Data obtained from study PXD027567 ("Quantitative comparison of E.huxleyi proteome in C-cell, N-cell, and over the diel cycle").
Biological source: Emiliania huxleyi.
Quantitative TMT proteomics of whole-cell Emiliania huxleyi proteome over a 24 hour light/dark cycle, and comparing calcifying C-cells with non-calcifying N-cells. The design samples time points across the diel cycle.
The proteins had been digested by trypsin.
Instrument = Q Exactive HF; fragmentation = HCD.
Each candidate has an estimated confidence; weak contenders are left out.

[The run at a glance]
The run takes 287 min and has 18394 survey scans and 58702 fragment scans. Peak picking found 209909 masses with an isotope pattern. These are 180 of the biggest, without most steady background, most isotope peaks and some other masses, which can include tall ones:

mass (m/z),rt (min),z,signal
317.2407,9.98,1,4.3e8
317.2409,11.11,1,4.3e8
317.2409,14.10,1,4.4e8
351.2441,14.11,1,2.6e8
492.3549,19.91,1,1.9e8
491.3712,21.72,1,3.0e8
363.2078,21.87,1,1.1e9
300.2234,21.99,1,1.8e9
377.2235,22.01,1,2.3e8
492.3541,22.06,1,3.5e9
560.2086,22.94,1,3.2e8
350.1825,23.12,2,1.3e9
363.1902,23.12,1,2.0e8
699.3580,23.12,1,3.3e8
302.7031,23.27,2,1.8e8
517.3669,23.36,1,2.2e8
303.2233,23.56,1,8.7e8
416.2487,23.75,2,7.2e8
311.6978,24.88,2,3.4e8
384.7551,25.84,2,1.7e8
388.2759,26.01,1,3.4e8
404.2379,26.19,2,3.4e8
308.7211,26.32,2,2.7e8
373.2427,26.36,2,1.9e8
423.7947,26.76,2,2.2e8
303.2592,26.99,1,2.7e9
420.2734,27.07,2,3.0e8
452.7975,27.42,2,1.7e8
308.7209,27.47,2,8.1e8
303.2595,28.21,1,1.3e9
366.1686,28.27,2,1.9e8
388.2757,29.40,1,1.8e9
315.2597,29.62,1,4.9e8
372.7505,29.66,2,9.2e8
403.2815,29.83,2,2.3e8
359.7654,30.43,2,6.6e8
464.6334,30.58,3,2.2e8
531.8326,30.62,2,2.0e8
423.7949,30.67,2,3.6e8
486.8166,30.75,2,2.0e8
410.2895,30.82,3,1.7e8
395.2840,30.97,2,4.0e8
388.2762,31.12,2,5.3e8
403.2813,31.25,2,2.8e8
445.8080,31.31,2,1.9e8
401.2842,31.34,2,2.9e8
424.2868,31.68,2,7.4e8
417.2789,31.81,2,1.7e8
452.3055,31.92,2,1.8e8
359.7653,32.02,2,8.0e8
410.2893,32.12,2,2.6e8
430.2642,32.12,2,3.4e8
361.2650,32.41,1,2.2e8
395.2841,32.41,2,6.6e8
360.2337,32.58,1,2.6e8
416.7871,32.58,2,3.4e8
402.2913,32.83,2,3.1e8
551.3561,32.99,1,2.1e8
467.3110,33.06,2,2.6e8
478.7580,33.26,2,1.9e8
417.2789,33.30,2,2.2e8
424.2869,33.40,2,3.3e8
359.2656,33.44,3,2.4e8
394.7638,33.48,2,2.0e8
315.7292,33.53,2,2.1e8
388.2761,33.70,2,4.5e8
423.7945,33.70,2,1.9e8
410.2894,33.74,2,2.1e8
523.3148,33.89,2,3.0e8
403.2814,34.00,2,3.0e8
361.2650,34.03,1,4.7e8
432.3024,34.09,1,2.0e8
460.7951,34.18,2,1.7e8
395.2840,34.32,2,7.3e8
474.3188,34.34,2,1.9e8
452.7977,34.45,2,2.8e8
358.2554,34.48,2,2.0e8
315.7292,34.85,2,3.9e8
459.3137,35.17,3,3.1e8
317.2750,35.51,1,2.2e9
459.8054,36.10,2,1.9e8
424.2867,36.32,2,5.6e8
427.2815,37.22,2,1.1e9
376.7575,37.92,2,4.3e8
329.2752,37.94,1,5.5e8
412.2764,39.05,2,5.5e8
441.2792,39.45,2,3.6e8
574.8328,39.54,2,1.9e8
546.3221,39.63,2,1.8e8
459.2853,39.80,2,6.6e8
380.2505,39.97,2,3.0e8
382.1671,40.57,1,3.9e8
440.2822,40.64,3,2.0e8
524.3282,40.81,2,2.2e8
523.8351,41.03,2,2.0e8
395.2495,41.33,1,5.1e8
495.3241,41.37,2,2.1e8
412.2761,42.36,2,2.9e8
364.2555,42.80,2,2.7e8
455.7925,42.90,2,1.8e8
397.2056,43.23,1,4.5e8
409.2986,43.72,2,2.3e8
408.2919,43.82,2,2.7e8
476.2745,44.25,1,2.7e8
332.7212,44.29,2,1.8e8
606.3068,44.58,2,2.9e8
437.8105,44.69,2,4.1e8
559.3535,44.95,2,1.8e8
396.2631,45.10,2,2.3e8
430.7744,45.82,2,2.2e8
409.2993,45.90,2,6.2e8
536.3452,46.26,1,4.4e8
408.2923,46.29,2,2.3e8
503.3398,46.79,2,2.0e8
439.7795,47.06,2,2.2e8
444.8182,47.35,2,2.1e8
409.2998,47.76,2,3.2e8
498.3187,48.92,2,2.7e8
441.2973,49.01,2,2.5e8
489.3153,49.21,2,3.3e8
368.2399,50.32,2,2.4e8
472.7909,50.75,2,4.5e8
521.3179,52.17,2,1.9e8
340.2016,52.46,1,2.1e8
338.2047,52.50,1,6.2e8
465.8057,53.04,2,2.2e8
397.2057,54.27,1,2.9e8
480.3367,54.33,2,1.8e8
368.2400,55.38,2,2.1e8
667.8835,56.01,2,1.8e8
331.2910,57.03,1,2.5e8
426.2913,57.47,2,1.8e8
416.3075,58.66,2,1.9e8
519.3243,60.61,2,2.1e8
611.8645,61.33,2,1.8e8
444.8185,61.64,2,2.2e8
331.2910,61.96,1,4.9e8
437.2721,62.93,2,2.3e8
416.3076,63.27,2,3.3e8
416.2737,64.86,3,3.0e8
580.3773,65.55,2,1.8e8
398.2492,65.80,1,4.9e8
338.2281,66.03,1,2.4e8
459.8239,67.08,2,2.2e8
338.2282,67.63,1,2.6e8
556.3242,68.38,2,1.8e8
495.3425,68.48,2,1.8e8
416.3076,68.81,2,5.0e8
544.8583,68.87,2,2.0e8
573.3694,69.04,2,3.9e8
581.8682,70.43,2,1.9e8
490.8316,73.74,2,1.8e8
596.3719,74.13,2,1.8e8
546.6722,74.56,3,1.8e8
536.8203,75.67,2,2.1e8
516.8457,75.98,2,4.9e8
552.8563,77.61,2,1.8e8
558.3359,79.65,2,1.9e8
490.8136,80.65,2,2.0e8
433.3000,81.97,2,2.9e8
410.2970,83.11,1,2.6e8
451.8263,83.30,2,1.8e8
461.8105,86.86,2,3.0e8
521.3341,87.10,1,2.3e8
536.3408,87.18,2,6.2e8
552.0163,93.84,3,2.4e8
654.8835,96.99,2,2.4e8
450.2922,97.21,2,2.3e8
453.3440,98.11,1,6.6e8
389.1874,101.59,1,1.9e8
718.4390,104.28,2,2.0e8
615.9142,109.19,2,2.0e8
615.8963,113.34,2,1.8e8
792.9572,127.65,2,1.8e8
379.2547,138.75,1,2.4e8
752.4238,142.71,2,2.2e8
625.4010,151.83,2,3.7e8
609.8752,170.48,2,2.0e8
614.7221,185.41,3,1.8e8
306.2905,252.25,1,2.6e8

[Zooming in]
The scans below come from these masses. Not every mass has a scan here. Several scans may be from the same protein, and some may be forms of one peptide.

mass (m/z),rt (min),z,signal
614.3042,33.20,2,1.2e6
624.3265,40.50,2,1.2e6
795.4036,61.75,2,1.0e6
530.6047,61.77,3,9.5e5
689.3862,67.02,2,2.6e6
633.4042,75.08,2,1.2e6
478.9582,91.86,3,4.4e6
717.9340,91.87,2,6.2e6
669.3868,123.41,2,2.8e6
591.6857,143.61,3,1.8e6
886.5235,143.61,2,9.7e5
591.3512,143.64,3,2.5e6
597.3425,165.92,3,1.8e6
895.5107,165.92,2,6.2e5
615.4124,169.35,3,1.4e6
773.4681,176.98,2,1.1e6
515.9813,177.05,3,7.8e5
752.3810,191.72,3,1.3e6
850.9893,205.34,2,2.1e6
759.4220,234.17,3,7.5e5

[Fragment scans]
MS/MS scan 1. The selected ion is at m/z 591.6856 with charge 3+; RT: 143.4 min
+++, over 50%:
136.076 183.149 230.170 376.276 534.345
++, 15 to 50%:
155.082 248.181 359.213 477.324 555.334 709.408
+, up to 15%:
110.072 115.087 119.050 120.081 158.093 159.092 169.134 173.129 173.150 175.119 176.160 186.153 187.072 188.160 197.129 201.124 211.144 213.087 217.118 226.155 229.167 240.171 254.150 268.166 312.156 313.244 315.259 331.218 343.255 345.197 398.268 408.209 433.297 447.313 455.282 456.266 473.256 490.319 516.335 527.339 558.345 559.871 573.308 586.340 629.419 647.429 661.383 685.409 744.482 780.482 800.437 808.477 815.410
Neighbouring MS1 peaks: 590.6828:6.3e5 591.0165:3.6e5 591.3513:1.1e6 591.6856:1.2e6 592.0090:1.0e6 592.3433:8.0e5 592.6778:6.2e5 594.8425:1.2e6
Annotation:
* 136.076 = imm. Y
* 155.082 = internal-PG
* 169.134 = internal-PV-CO
* 183.149 = internal-PI-CO
* 197.129 = internal-PV
* 211.144 = internal-PI
* 230.170 = whole tag
* 254.150 = internal-VPG
* 268.166 = internal-GPI
* 331.218 = a(1)
* 359.213 = b(1)
* 376.276 = y(1)
* 456.266 = b(2)
* 477.324 = y(2)
* 516.335 = y(3)-H2O
* 527.339 = a(3)
* 534.345 = y(3)
* 555.334 = b(3)
* 629.419 = y(4)-H2O
* 647.429 = y(4)
* 709.408 = b(5)
* 744.482 = y(5)
* 780.482 = a(6)
* 808.477 = b(6)
Potential peptides:
1. [+229.1629]-EPVPGVYGPIGTK[+229.1629] selected as M+1 - 0.99

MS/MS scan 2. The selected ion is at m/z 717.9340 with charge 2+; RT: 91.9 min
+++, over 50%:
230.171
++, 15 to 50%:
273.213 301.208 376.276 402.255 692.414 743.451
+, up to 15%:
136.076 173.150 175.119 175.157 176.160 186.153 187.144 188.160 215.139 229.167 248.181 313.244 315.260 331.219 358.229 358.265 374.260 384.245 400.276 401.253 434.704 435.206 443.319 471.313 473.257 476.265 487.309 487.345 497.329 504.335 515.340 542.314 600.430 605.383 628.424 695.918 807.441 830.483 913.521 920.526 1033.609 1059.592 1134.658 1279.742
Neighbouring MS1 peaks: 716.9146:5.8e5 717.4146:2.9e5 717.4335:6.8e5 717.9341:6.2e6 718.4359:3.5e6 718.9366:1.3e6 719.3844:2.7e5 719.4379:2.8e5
Annotation:
* 187.144 = internal-TI-CO
* 215.139 = internal-TI
* 230.171 = whole tag
* 273.213 = a(1)
* 301.208 = b(1)
* 358.265 = y(1)-H2O
* 374.260 = a(2)
* 376.276 = y(1)
* 384.245 = b(2)-H2O
* 402.255 = b(2)
* 487.309 = y(2)-NH3
* 487.345 = a(3)
* 497.329 = b(3)-H2O
* 504.335 = y(2)
* 515.340 = b(3)
* 600.430 = a(4)
* 605.383 = y(3)
* 628.424 = b(4)
* 692.414 = y(4)
* 743.451 = b(5)
* 807.441 = y(5)
* 830.483 = b(6)
* 913.521 = b(7)-H2O
* 920.526 = y(6)
* 1033.609 = y(7)
* 1059.592 = b(8)
* 1134.658 = y(8)
Potential peptides:
1. [+229.1629]-ATILDSTQK[+229.1629] - 0.99

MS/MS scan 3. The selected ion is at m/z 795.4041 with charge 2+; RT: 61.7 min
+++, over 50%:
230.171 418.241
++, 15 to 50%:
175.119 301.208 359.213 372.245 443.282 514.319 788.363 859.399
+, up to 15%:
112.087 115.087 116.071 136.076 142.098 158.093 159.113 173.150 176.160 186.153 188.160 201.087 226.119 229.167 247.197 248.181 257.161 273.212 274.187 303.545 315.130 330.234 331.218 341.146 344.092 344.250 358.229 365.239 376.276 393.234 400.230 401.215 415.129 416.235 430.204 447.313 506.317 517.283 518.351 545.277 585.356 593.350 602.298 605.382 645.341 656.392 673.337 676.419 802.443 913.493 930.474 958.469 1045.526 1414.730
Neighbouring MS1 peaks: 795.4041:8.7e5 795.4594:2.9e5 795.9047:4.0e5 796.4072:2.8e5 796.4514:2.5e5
Annotation:
* 112.087 = imm. R-NH3
* 158.093 = y(1)-NH3
* 175.119 = y(1)
* 230.171 = whole tag
* 257.161 = y(2)-NH3
* 274.187 = y(2)
* 315.130 = internal-GEGA
* 331.218 = a(1)
* 359.213 = b(1)
* 400.230 = y(4)-H2O
* 401.215 = y(4)-NH3
* 416.235 = b(2)
* 418.241 = y(4)
* 517.283 = a(3)
* 545.277 = b(3)
* 602.298 = b(4)
* 645.341 = a(5)
* 673.337 = b(5)
* 788.363 = b(6)
* 802.443 = y(8)
* 859.399 = b(7)
* 930.474 = a(8)
* 958.469 = b(8)
* 1045.526 = y(11)
Potential peptides:
1. [+229.1629]-EGEGADAVVDGSVR - 0.99

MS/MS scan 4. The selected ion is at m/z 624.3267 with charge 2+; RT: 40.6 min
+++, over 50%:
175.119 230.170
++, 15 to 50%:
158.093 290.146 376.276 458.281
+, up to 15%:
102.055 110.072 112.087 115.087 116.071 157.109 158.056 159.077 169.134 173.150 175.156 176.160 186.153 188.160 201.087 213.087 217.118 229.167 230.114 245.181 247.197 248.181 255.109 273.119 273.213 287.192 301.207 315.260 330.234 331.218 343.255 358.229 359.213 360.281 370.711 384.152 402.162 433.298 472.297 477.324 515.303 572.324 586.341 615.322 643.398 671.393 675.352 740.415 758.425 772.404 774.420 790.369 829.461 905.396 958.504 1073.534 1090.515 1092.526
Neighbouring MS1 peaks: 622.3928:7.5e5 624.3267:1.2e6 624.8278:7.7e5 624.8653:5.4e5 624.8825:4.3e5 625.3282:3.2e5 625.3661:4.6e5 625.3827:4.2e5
Annotation:
* 102.055 = imm. E
* 112.087 = imm. R-NH3
* 157.109 = y(1)-H2O
* 158.093 = y(1)-NH3
* 159.077 = internal-SA
* 175.119 = y(1)
* 201.087 = internal-AE
* 230.170 = whole tag
* 273.119 = y(2)-NH3
* 290.146 = y(2)
* 315.260 = a(1)
* 343.255 = b(1)
* 402.162 = y(3)-NH3
* 458.281 = b(2)
* 515.303 = b(3)
* 572.324 = b(4)
* 615.322 = p-H2O^2+
* 643.398 = a(5)
* 671.393 = b(5)
* 740.415 = b(6)-H2O
* 758.425 = b(6)
* 790.369 = y(8)
* 829.461 = b(7)
* 905.396 = y(9)
* 958.504 = b(8)
* 1073.534 = b(9)
Potential peptides:
1. [+229.1629]-LDGGVSAEDR - 0.99

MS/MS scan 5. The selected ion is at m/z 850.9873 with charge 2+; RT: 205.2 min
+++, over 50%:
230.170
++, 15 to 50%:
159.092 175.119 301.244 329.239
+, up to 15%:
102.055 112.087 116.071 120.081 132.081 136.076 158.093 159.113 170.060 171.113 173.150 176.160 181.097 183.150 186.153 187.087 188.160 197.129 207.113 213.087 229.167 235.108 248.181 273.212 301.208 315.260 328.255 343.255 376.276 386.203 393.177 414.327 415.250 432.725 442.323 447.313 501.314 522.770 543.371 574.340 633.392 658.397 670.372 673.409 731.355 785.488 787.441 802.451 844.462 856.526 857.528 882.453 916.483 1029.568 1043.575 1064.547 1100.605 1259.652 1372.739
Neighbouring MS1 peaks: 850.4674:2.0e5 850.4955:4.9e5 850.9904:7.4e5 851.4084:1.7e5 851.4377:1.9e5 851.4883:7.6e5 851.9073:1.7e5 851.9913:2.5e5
Annotation:
* 102.055 = imm. E
* 112.087 = imm. R-NH3
* 158.093 = y(1)-NH3
* 175.119 = y(1)
* 230.170 = whole tag
* 301.244 = a(1)
* 329.239 = b(1)
* 386.203 = y(3)-NH3
* 414.327 = a(2)
* 442.323 = b(2)
* 543.371 = b(3)
* 658.397 = b(4)
* 785.488 = y(7)
* 787.441 = b(5)
* 916.483 = b(6)
* 1029.568 = b(7)
* 1043.575 = y(9)
* 1100.605 = b(8)
* 1259.652 = y(11)
* 1372.739 = y(12)
Potential peptides:
1. [+229.1629]-VITDEELAVVLDR - 0.99

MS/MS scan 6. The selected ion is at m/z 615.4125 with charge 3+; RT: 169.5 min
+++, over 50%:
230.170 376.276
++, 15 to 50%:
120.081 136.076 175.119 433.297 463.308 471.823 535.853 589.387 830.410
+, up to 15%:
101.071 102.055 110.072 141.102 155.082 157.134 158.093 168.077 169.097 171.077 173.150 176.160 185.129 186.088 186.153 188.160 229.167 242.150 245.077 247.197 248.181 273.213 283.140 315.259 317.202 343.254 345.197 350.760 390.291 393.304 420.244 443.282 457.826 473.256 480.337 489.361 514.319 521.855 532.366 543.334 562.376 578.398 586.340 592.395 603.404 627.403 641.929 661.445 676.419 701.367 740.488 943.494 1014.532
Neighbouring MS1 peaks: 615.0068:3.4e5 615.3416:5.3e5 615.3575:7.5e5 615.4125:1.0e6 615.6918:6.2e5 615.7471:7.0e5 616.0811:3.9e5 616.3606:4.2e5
Annotation:
* 101.071 = imm. Q
* 102.055 = imm. E
* 230.170 = whole tag
* 315.259 = a(1)
* 343.254 = b(1)
* 350.760 = b(2)^2+
* 376.276 = y(1)
* 443.282 = y(6)-NH3^2+
* 463.308 = y(2)
* 471.823 = b(4)^2+
* 535.853 = b(5)^2+
* 562.376 = y(3)
* 592.395 = b(6)^2+
* 641.929 = b(7)^2+
* 661.445 = y(4)
Potential peptides:
1. [+229.1629]-LK[+229.1629]LEQLVVSK[+229.1629] - 0.99

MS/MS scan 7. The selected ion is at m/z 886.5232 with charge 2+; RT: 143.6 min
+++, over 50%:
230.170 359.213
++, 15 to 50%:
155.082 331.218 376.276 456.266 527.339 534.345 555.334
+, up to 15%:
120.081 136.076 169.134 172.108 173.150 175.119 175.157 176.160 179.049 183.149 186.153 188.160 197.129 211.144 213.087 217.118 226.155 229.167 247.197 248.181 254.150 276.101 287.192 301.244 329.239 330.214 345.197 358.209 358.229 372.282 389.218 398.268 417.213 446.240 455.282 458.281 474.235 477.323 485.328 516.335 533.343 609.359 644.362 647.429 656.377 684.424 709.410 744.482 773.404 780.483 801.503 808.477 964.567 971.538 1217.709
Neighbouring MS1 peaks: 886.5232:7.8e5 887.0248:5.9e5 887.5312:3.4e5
Annotation:
* 136.076 = imm. Y
* 155.082 = internal-PG
* 169.134 = internal-PV-CO
* 183.149 = internal-PI-CO
* 197.129 = internal-PV
* 211.144 = internal-PI
* 230.170 = whole tag
* 254.150 = internal-VPG
* 331.218 = a(1)
* 359.213 = b(1)
* 376.276 = y(1)
* 417.213 = internal-PGVY
* 456.266 = b(2)
* 474.235 = internal-PGVYG
* 477.323 = y(2)
* 516.335 = y(3)-H2O
* 527.339 = a(3)
* 534.345 = y(3)
* 555.334 = b(3)
* 609.359 = y(10)^2+
* 647.429 = y(4)
* 709.410 = b(5)
* 744.482 = y(5)
* 780.483 = a(6)
* 801.503 = y(6)
* 808.477 = b(6)
* 964.567 = y(7)
* 971.538 = b(7)
* 1217.709 = y(10)
Potential peptides:
1. [+229.1629]-EPVPGVYGPIGTK[+229.1629] - 0.99

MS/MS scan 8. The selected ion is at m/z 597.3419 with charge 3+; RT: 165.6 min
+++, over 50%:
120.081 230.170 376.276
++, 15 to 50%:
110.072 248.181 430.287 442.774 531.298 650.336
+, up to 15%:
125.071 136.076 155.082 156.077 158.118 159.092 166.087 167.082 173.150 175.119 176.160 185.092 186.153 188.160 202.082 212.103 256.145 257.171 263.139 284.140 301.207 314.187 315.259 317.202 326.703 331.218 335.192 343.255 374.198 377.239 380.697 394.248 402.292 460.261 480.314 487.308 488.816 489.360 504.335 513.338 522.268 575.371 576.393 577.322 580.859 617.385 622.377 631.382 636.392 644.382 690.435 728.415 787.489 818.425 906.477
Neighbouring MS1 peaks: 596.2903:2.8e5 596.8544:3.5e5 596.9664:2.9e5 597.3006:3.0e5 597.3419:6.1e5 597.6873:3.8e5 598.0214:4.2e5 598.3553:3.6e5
Annotation:
* 120.081 = imm. F
* 230.170 = whole tag
* 331.218 = b(1)
* 376.276 = y(1)
* 394.248 = y(5)^2+
* 442.774 = y(6)^2+
* 460.261 = b(2)
* 489.360 = y(2)
* 531.298 = b(3)
* 576.393 = y(3)
* 644.382 = b(4)
* 690.435 = y(4)
* 787.489 = y(5)
* 906.477 = b(6)
Potential peptides:
1. [+229.1629]-TEALFDPPNSLK[+229.1629] - 0.99

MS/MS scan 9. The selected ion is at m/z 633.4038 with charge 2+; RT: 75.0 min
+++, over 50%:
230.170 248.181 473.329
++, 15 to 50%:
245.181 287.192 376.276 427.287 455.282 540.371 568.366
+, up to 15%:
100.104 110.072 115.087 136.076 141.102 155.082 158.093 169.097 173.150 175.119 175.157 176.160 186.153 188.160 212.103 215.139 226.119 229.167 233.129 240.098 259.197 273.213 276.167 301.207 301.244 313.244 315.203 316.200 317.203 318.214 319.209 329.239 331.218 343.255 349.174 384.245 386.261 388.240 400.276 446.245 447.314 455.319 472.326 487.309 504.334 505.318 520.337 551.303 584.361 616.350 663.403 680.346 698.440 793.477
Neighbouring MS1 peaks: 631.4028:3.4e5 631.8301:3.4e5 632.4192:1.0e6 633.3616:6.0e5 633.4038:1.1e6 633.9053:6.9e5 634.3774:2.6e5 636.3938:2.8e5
Annotation:
* 230.170 = whole tag
* 259.197 = a(1)
* 287.192 = b(1)
* 376.276 = y(1)
* 384.245 = b(2)
* 427.287 = a(3)
* 455.282 = b(3)
* 455.319 = y(2)-H2O
* 473.329 = y(2)
* 540.371 = a(4)
* 568.366 = b(4)
* 584.361 = y(3)-NH3
* 698.440 = y(4)
* 793.477 = b(6)
Potential peptides:
1. [+229.1629]-GPALPQPK[+229.1629] - 0.99

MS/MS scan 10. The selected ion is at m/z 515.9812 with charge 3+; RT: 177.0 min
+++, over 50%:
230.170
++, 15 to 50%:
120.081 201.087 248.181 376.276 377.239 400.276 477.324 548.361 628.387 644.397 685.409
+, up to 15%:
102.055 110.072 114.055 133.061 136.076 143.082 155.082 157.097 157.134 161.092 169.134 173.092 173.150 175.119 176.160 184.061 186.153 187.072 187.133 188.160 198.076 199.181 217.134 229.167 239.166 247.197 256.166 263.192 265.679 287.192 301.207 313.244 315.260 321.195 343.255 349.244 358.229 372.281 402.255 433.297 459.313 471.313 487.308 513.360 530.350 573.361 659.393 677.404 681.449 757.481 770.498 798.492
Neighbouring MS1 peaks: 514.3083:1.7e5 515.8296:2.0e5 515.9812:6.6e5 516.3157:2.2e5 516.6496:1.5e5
Annotation:
* 102.055 = imm. E
* 230.170 = whole tag
* 239.166 = y(2)^2+
* 265.679 = y(3)-H2O^2+
* 287.192 = b(1)
* 372.281 = a(2)
* 376.276 = y(1)
* 400.276 = b(2)
* 459.313 = y(2)-H2O
* 477.324 = y(2)
* 513.360 = b(3)
* 530.350 = y(3)-H2O
* 548.361 = y(3)
* 628.387 = b(4)
* 659.393 = y(4)-H2O
* 677.404 = y(4)
* 685.409 = b(5)
* 770.498 = a(6)
* 798.492 = b(6)
Potential peptides:
1. [+229.1629]-GLLDGLAEATK[+229.1629] - 0.99

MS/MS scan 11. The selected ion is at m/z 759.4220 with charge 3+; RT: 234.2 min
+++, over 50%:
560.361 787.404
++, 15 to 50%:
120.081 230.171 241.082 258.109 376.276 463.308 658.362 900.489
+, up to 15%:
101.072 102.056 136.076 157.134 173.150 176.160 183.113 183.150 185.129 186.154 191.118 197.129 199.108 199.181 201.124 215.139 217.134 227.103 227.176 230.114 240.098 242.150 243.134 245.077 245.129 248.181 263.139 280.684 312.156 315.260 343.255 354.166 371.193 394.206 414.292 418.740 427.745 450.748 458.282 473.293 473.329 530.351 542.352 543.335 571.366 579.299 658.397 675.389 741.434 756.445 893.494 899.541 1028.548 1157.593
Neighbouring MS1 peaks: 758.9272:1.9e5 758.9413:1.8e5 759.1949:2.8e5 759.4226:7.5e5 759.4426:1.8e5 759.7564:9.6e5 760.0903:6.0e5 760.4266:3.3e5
Annotation:
* 101.072 = imm. Q
* 102.056 = imm. E
* 120.081 = imm. F
* 157.134 = internal-LA-CO
* 185.129 = internal-LA
* 199.181 = internal-LL-CO
* 215.139 = internal-EL-CO
* 227.176 = internal-LL
* 230.114 = internal-QE-CO
* 230.171 = whole tag
* 240.098 = internal-QE-H2O
* 242.150 = internal-LQ
* 243.134 = internal-EL
* 245.077 = internal-ED
* 258.109 = internal-QE
* 280.684 = y(3)^2+
* 315.260 = a(1)
* 343.255 = b(1)
* 371.193 = internal-ELQ
* 376.276 = y(1)
* 414.292 = b(2)
* 463.308 = y(2)
* 542.352 = y(3)-H2O
* 543.335 = b(3)
* 560.361 = y(3)
* 658.362 = b(4)
* 675.389 = y(4)
* 787.404 = b(5)
* 893.494 = y(6)
* 900.489 = b(6)
* 1028.548 = b(7)
* 1157.593 = b(8)
Potential peptides:
1. [+229.1629]-IAEDELQELLAFDPSK[+229.1629] - 0.99

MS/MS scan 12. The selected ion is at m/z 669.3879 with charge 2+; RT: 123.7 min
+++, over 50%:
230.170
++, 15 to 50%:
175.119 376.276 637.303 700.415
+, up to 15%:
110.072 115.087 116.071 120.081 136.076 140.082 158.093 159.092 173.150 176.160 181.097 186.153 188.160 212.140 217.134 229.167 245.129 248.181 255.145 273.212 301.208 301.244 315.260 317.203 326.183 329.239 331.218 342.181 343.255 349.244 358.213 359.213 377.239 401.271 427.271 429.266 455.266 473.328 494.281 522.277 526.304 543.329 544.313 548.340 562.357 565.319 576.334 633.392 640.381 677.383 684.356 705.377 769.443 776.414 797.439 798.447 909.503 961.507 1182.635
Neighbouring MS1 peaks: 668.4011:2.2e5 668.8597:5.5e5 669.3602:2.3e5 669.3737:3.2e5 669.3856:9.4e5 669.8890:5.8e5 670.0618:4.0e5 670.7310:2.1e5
Annotation:
* 120.081 = imm. F
* 159.092 = imm. W
* 230.170 = whole tag
* 273.212 = a(1)
* 301.208 = b(1)
* 376.276 = y(1)
* 401.271 = a(2)
* 429.266 = b(2)
* 548.340 = a(3)
* 562.357 = y(2)
* 576.334 = b(3)
* 633.392 = y(3)
* 677.383 = a(4)
* 705.377 = b(4)
* 776.414 = b(5)
* 909.503 = y(5)
Potential peptides:
1. [+229.1629]-AQFEAWK[+229.1629] - 0.90

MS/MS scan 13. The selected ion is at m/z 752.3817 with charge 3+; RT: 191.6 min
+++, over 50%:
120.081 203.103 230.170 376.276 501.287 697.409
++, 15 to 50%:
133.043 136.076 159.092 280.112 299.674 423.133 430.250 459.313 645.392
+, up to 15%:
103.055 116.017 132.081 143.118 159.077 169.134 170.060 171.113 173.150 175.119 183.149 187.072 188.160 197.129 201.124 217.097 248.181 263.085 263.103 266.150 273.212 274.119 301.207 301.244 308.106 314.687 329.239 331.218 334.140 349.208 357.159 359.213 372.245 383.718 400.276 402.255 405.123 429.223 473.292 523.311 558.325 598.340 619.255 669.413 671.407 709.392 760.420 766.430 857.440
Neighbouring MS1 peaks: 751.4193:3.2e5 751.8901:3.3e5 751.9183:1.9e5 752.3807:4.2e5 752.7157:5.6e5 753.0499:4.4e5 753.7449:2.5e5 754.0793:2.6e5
Annotation:
* 120.081 = imm. F
* 133.043 = imm. C(cam)
* 143.118 = internal-GL-CO
* 159.077 = internal-DA-CO
* 159.092 = imm. W
* 169.134 = internal-PV-CO
* 171.113 = internal-GL
* 187.072 = internal-DA
* 197.129 = internal-PV
* 230.170 = whole tag
* 263.103 = internal-FD
* 280.112 = internal-C[+57.0215]F-CO
* 308.106 = internal-C[+57.0215]F
* 331.218 = a(1)
* 334.140 = internal-FDA
* 357.159 = internal-PVC[+57.0215]
* 359.213 = b(1)
* 376.276 = y(1)
* 402.255 = a(2)
* 423.133 = internal-C[+57.0215]FD
* 430.250 = b(2)
* 459.313 = y(2)-CH4SO
* 473.292 = a(3)
* 501.287 = b(3)
* 523.311 = y(2)
* 598.340 = b(4)
* 619.255 = internal-PVC[+57.0215]FD
* 645.392 = y(3)-CH4SO
* 669.413 = a(5)
* 697.409 = b(5)
* 709.392 = y(3)
* 760.420 = y(4)-CH4SO
* 857.440 = b(6)
Potential peptides:
1. [+229.1629]-EAAPVC[+57.0215]FDAAGLDWM[+15.9949]K[+229.1629] - 0.99

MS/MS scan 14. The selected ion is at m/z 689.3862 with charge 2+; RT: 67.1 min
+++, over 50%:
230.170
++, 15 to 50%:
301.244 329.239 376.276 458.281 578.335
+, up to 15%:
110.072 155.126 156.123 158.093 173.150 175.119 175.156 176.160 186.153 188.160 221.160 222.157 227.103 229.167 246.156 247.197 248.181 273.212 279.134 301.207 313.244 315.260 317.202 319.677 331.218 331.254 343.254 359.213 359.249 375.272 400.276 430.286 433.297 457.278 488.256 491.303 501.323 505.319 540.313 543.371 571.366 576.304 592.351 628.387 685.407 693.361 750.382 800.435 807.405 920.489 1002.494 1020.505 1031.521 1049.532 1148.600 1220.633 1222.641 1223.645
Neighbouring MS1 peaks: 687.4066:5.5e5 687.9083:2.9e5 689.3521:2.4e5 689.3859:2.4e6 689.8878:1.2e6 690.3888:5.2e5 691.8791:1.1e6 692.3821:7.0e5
Annotation:
* 230.170 = whole tag
* 301.244 = a(1)
* 329.239 = b(1)
* 359.249 = y(1)-NH3
* 376.276 = y(1)
* 430.286 = a(2)
* 458.281 = b(2)
* 491.303 = y(2)
* 543.371 = a(3)
* 571.366 = b(3)
* 578.335 = y(3)
* 628.387 = b(4)
* 685.407 = b(5)
* 693.361 = y(4)
* 750.382 = y(5)
* 800.435 = b(6)
* 807.405 = y(6)
* 920.489 = y(7)
* 1002.494 = b(8)
* 1031.521 = y(8)-H2O
* 1049.532 = y(8)
Potential peptides:
1. [+229.1629]-VEIGGDSDK[+229.1629] - 0.99

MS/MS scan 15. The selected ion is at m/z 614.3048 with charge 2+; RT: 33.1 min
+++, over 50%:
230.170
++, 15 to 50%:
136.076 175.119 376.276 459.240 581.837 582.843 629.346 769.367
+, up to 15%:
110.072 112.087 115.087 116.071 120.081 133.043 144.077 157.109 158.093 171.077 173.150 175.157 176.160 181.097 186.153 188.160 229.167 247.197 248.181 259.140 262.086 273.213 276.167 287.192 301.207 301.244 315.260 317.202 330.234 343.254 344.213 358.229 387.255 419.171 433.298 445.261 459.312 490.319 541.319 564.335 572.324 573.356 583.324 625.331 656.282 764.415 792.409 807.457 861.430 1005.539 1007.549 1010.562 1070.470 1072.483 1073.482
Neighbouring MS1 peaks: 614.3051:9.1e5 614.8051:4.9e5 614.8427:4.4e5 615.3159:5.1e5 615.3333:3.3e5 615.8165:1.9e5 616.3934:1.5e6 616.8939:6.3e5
Annotation:
* 112.087 = imm. R-NH3
* 133.043 = imm. C(cam)
* 136.076 = imm. Y
* 157.109 = y(1)-H2O
* 158.093 = y(1)-NH3
* 175.119 = y(1)
* 230.170 = whole tag
* 259.140 = y(2)-NH3
* 276.167 = y(2)
* 287.192 = b(1)
* 344.213 = b(2)
* 419.171 = y(3)-NH3
* 459.240 = b(3)
* 572.324 = b(4)
* 629.346 = b(5)
* 656.282 = y(5)
* 764.415 = a(6)
* 769.367 = y(6)
* 792.409 = b(6)
Potential peptides:
1. [+229.1629]-GGDLGYC[+57.0215]TR - 0.99

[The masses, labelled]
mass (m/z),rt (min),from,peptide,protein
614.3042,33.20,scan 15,[+229.1629]-GGDLGYC[+57.0215]TR,Peptidyl-prolyl cis-trans isomerase (R1EID3)
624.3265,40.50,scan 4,[+229.1629]-LDGGVSAEDR,Uncharacterized protein (R1F8I1)
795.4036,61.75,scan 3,[+229.1629]-EGEGADAVVDGSVR,Uncharacterized protein (R1F8I1)
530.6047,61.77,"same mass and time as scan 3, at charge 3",[+229.1629]-EGEGADAVVDGSVR,Uncharacterized protein (R1F8I1)
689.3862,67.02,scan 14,[+229.1629]-VEIGGDSDK[+229.1629],Peptidyl-prolyl cis-trans isomerase (R1EID3)
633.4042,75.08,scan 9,[+229.1629]-GPALPQPK[+229.1629],Uncharacterized protein (R1F8I1)
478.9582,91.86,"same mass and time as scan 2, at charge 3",[+229.1629]-ATILDSTQK[+229.1629],Uncharacterized protein (R1D194)
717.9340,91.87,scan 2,[+229.1629]-ATILDSTQK[+229.1629],Uncharacterized protein (R1D194)
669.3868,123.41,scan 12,[+229.1629]-AQFEAWK[+229.1629],Peptidyl-prolyl cis-trans isomerase (R1EID3)
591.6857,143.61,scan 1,[+229.1629]-EPVPGVYGPIGTK[+229.1629] selected as M+1,Peptidyl-prolyl cis-trans isomerase (R1EID3)
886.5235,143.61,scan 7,[+229.1629]-EPVPGVYGPIGTK[+229.1629],Peptidyl-prolyl cis-trans isomerase (R1EID3)
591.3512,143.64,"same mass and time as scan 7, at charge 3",[+229.1629]-EPVPGVYGPIGTK[+229.1629],Peptidyl-prolyl cis-trans isomerase (R1EID3)
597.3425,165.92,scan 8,[+229.1629]-TEALFDPPNSLK[+229.1629],Peptidyl-prolyl cis-trans isomerase (R1EID3)
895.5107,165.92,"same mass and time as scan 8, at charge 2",[+229.1629]-TEALFDPPNSLK[+229.1629],Peptidyl-prolyl cis-trans isomerase (R1EID3)
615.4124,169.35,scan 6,[+229.1629]-LK[+229.1629]LEQLVVSK[+229.1629],Uncharacterized protein (R1F8I1)
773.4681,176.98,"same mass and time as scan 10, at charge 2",[+229.1629]-GLLDGLAEATK[+229.1629],Peptidyl-prolyl cis-trans isomerase (R1EID3)
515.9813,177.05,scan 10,[+229.1629]-GLLDGLAEATK[+229.1629],Peptidyl-prolyl cis-trans isomerase (R1EID3)
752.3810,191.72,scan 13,[+229.1629]-EAAPVC[+57.0215]FDAAGLDWM[+15.9949]K[+229.1629],Uncharacterized protein (R1D194)
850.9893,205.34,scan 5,[+229.1629]-VITDEELAVVLDR,Uncharacterized protein (R1F8I1)
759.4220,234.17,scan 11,[+229.1629]-IAEDELQELLAFDPSK[+229.1629],Uncharacterized protein (R1F8I1)

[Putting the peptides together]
- Scans 1, 7, 8, 10, 12, 14 and 15: 6 peptides of Peptidyl-prolyl cis-trans isomerase (EMIHUDRAFT_205459, R1EID3). These scans cover residues 36-46, 79-94, 112-120, 136-148 and 166-177 of its 185 residues.
- Scans 2 and 13: 2 peptides of Uncharacterized protein (EMIHUDRAFT_234180, R1D194). These scans cover residues 48-56 and 87-102 of its 242 residues.
- Scans 3, 4, 5, 6, 9 and 11: 6 peptides of Uncharacterized protein (EMIHUDRAFT_456239, R1F8I1). These scans cover residues 95-116, 442-451, 568-577, 593-608 and 617-629 of its 657 residues.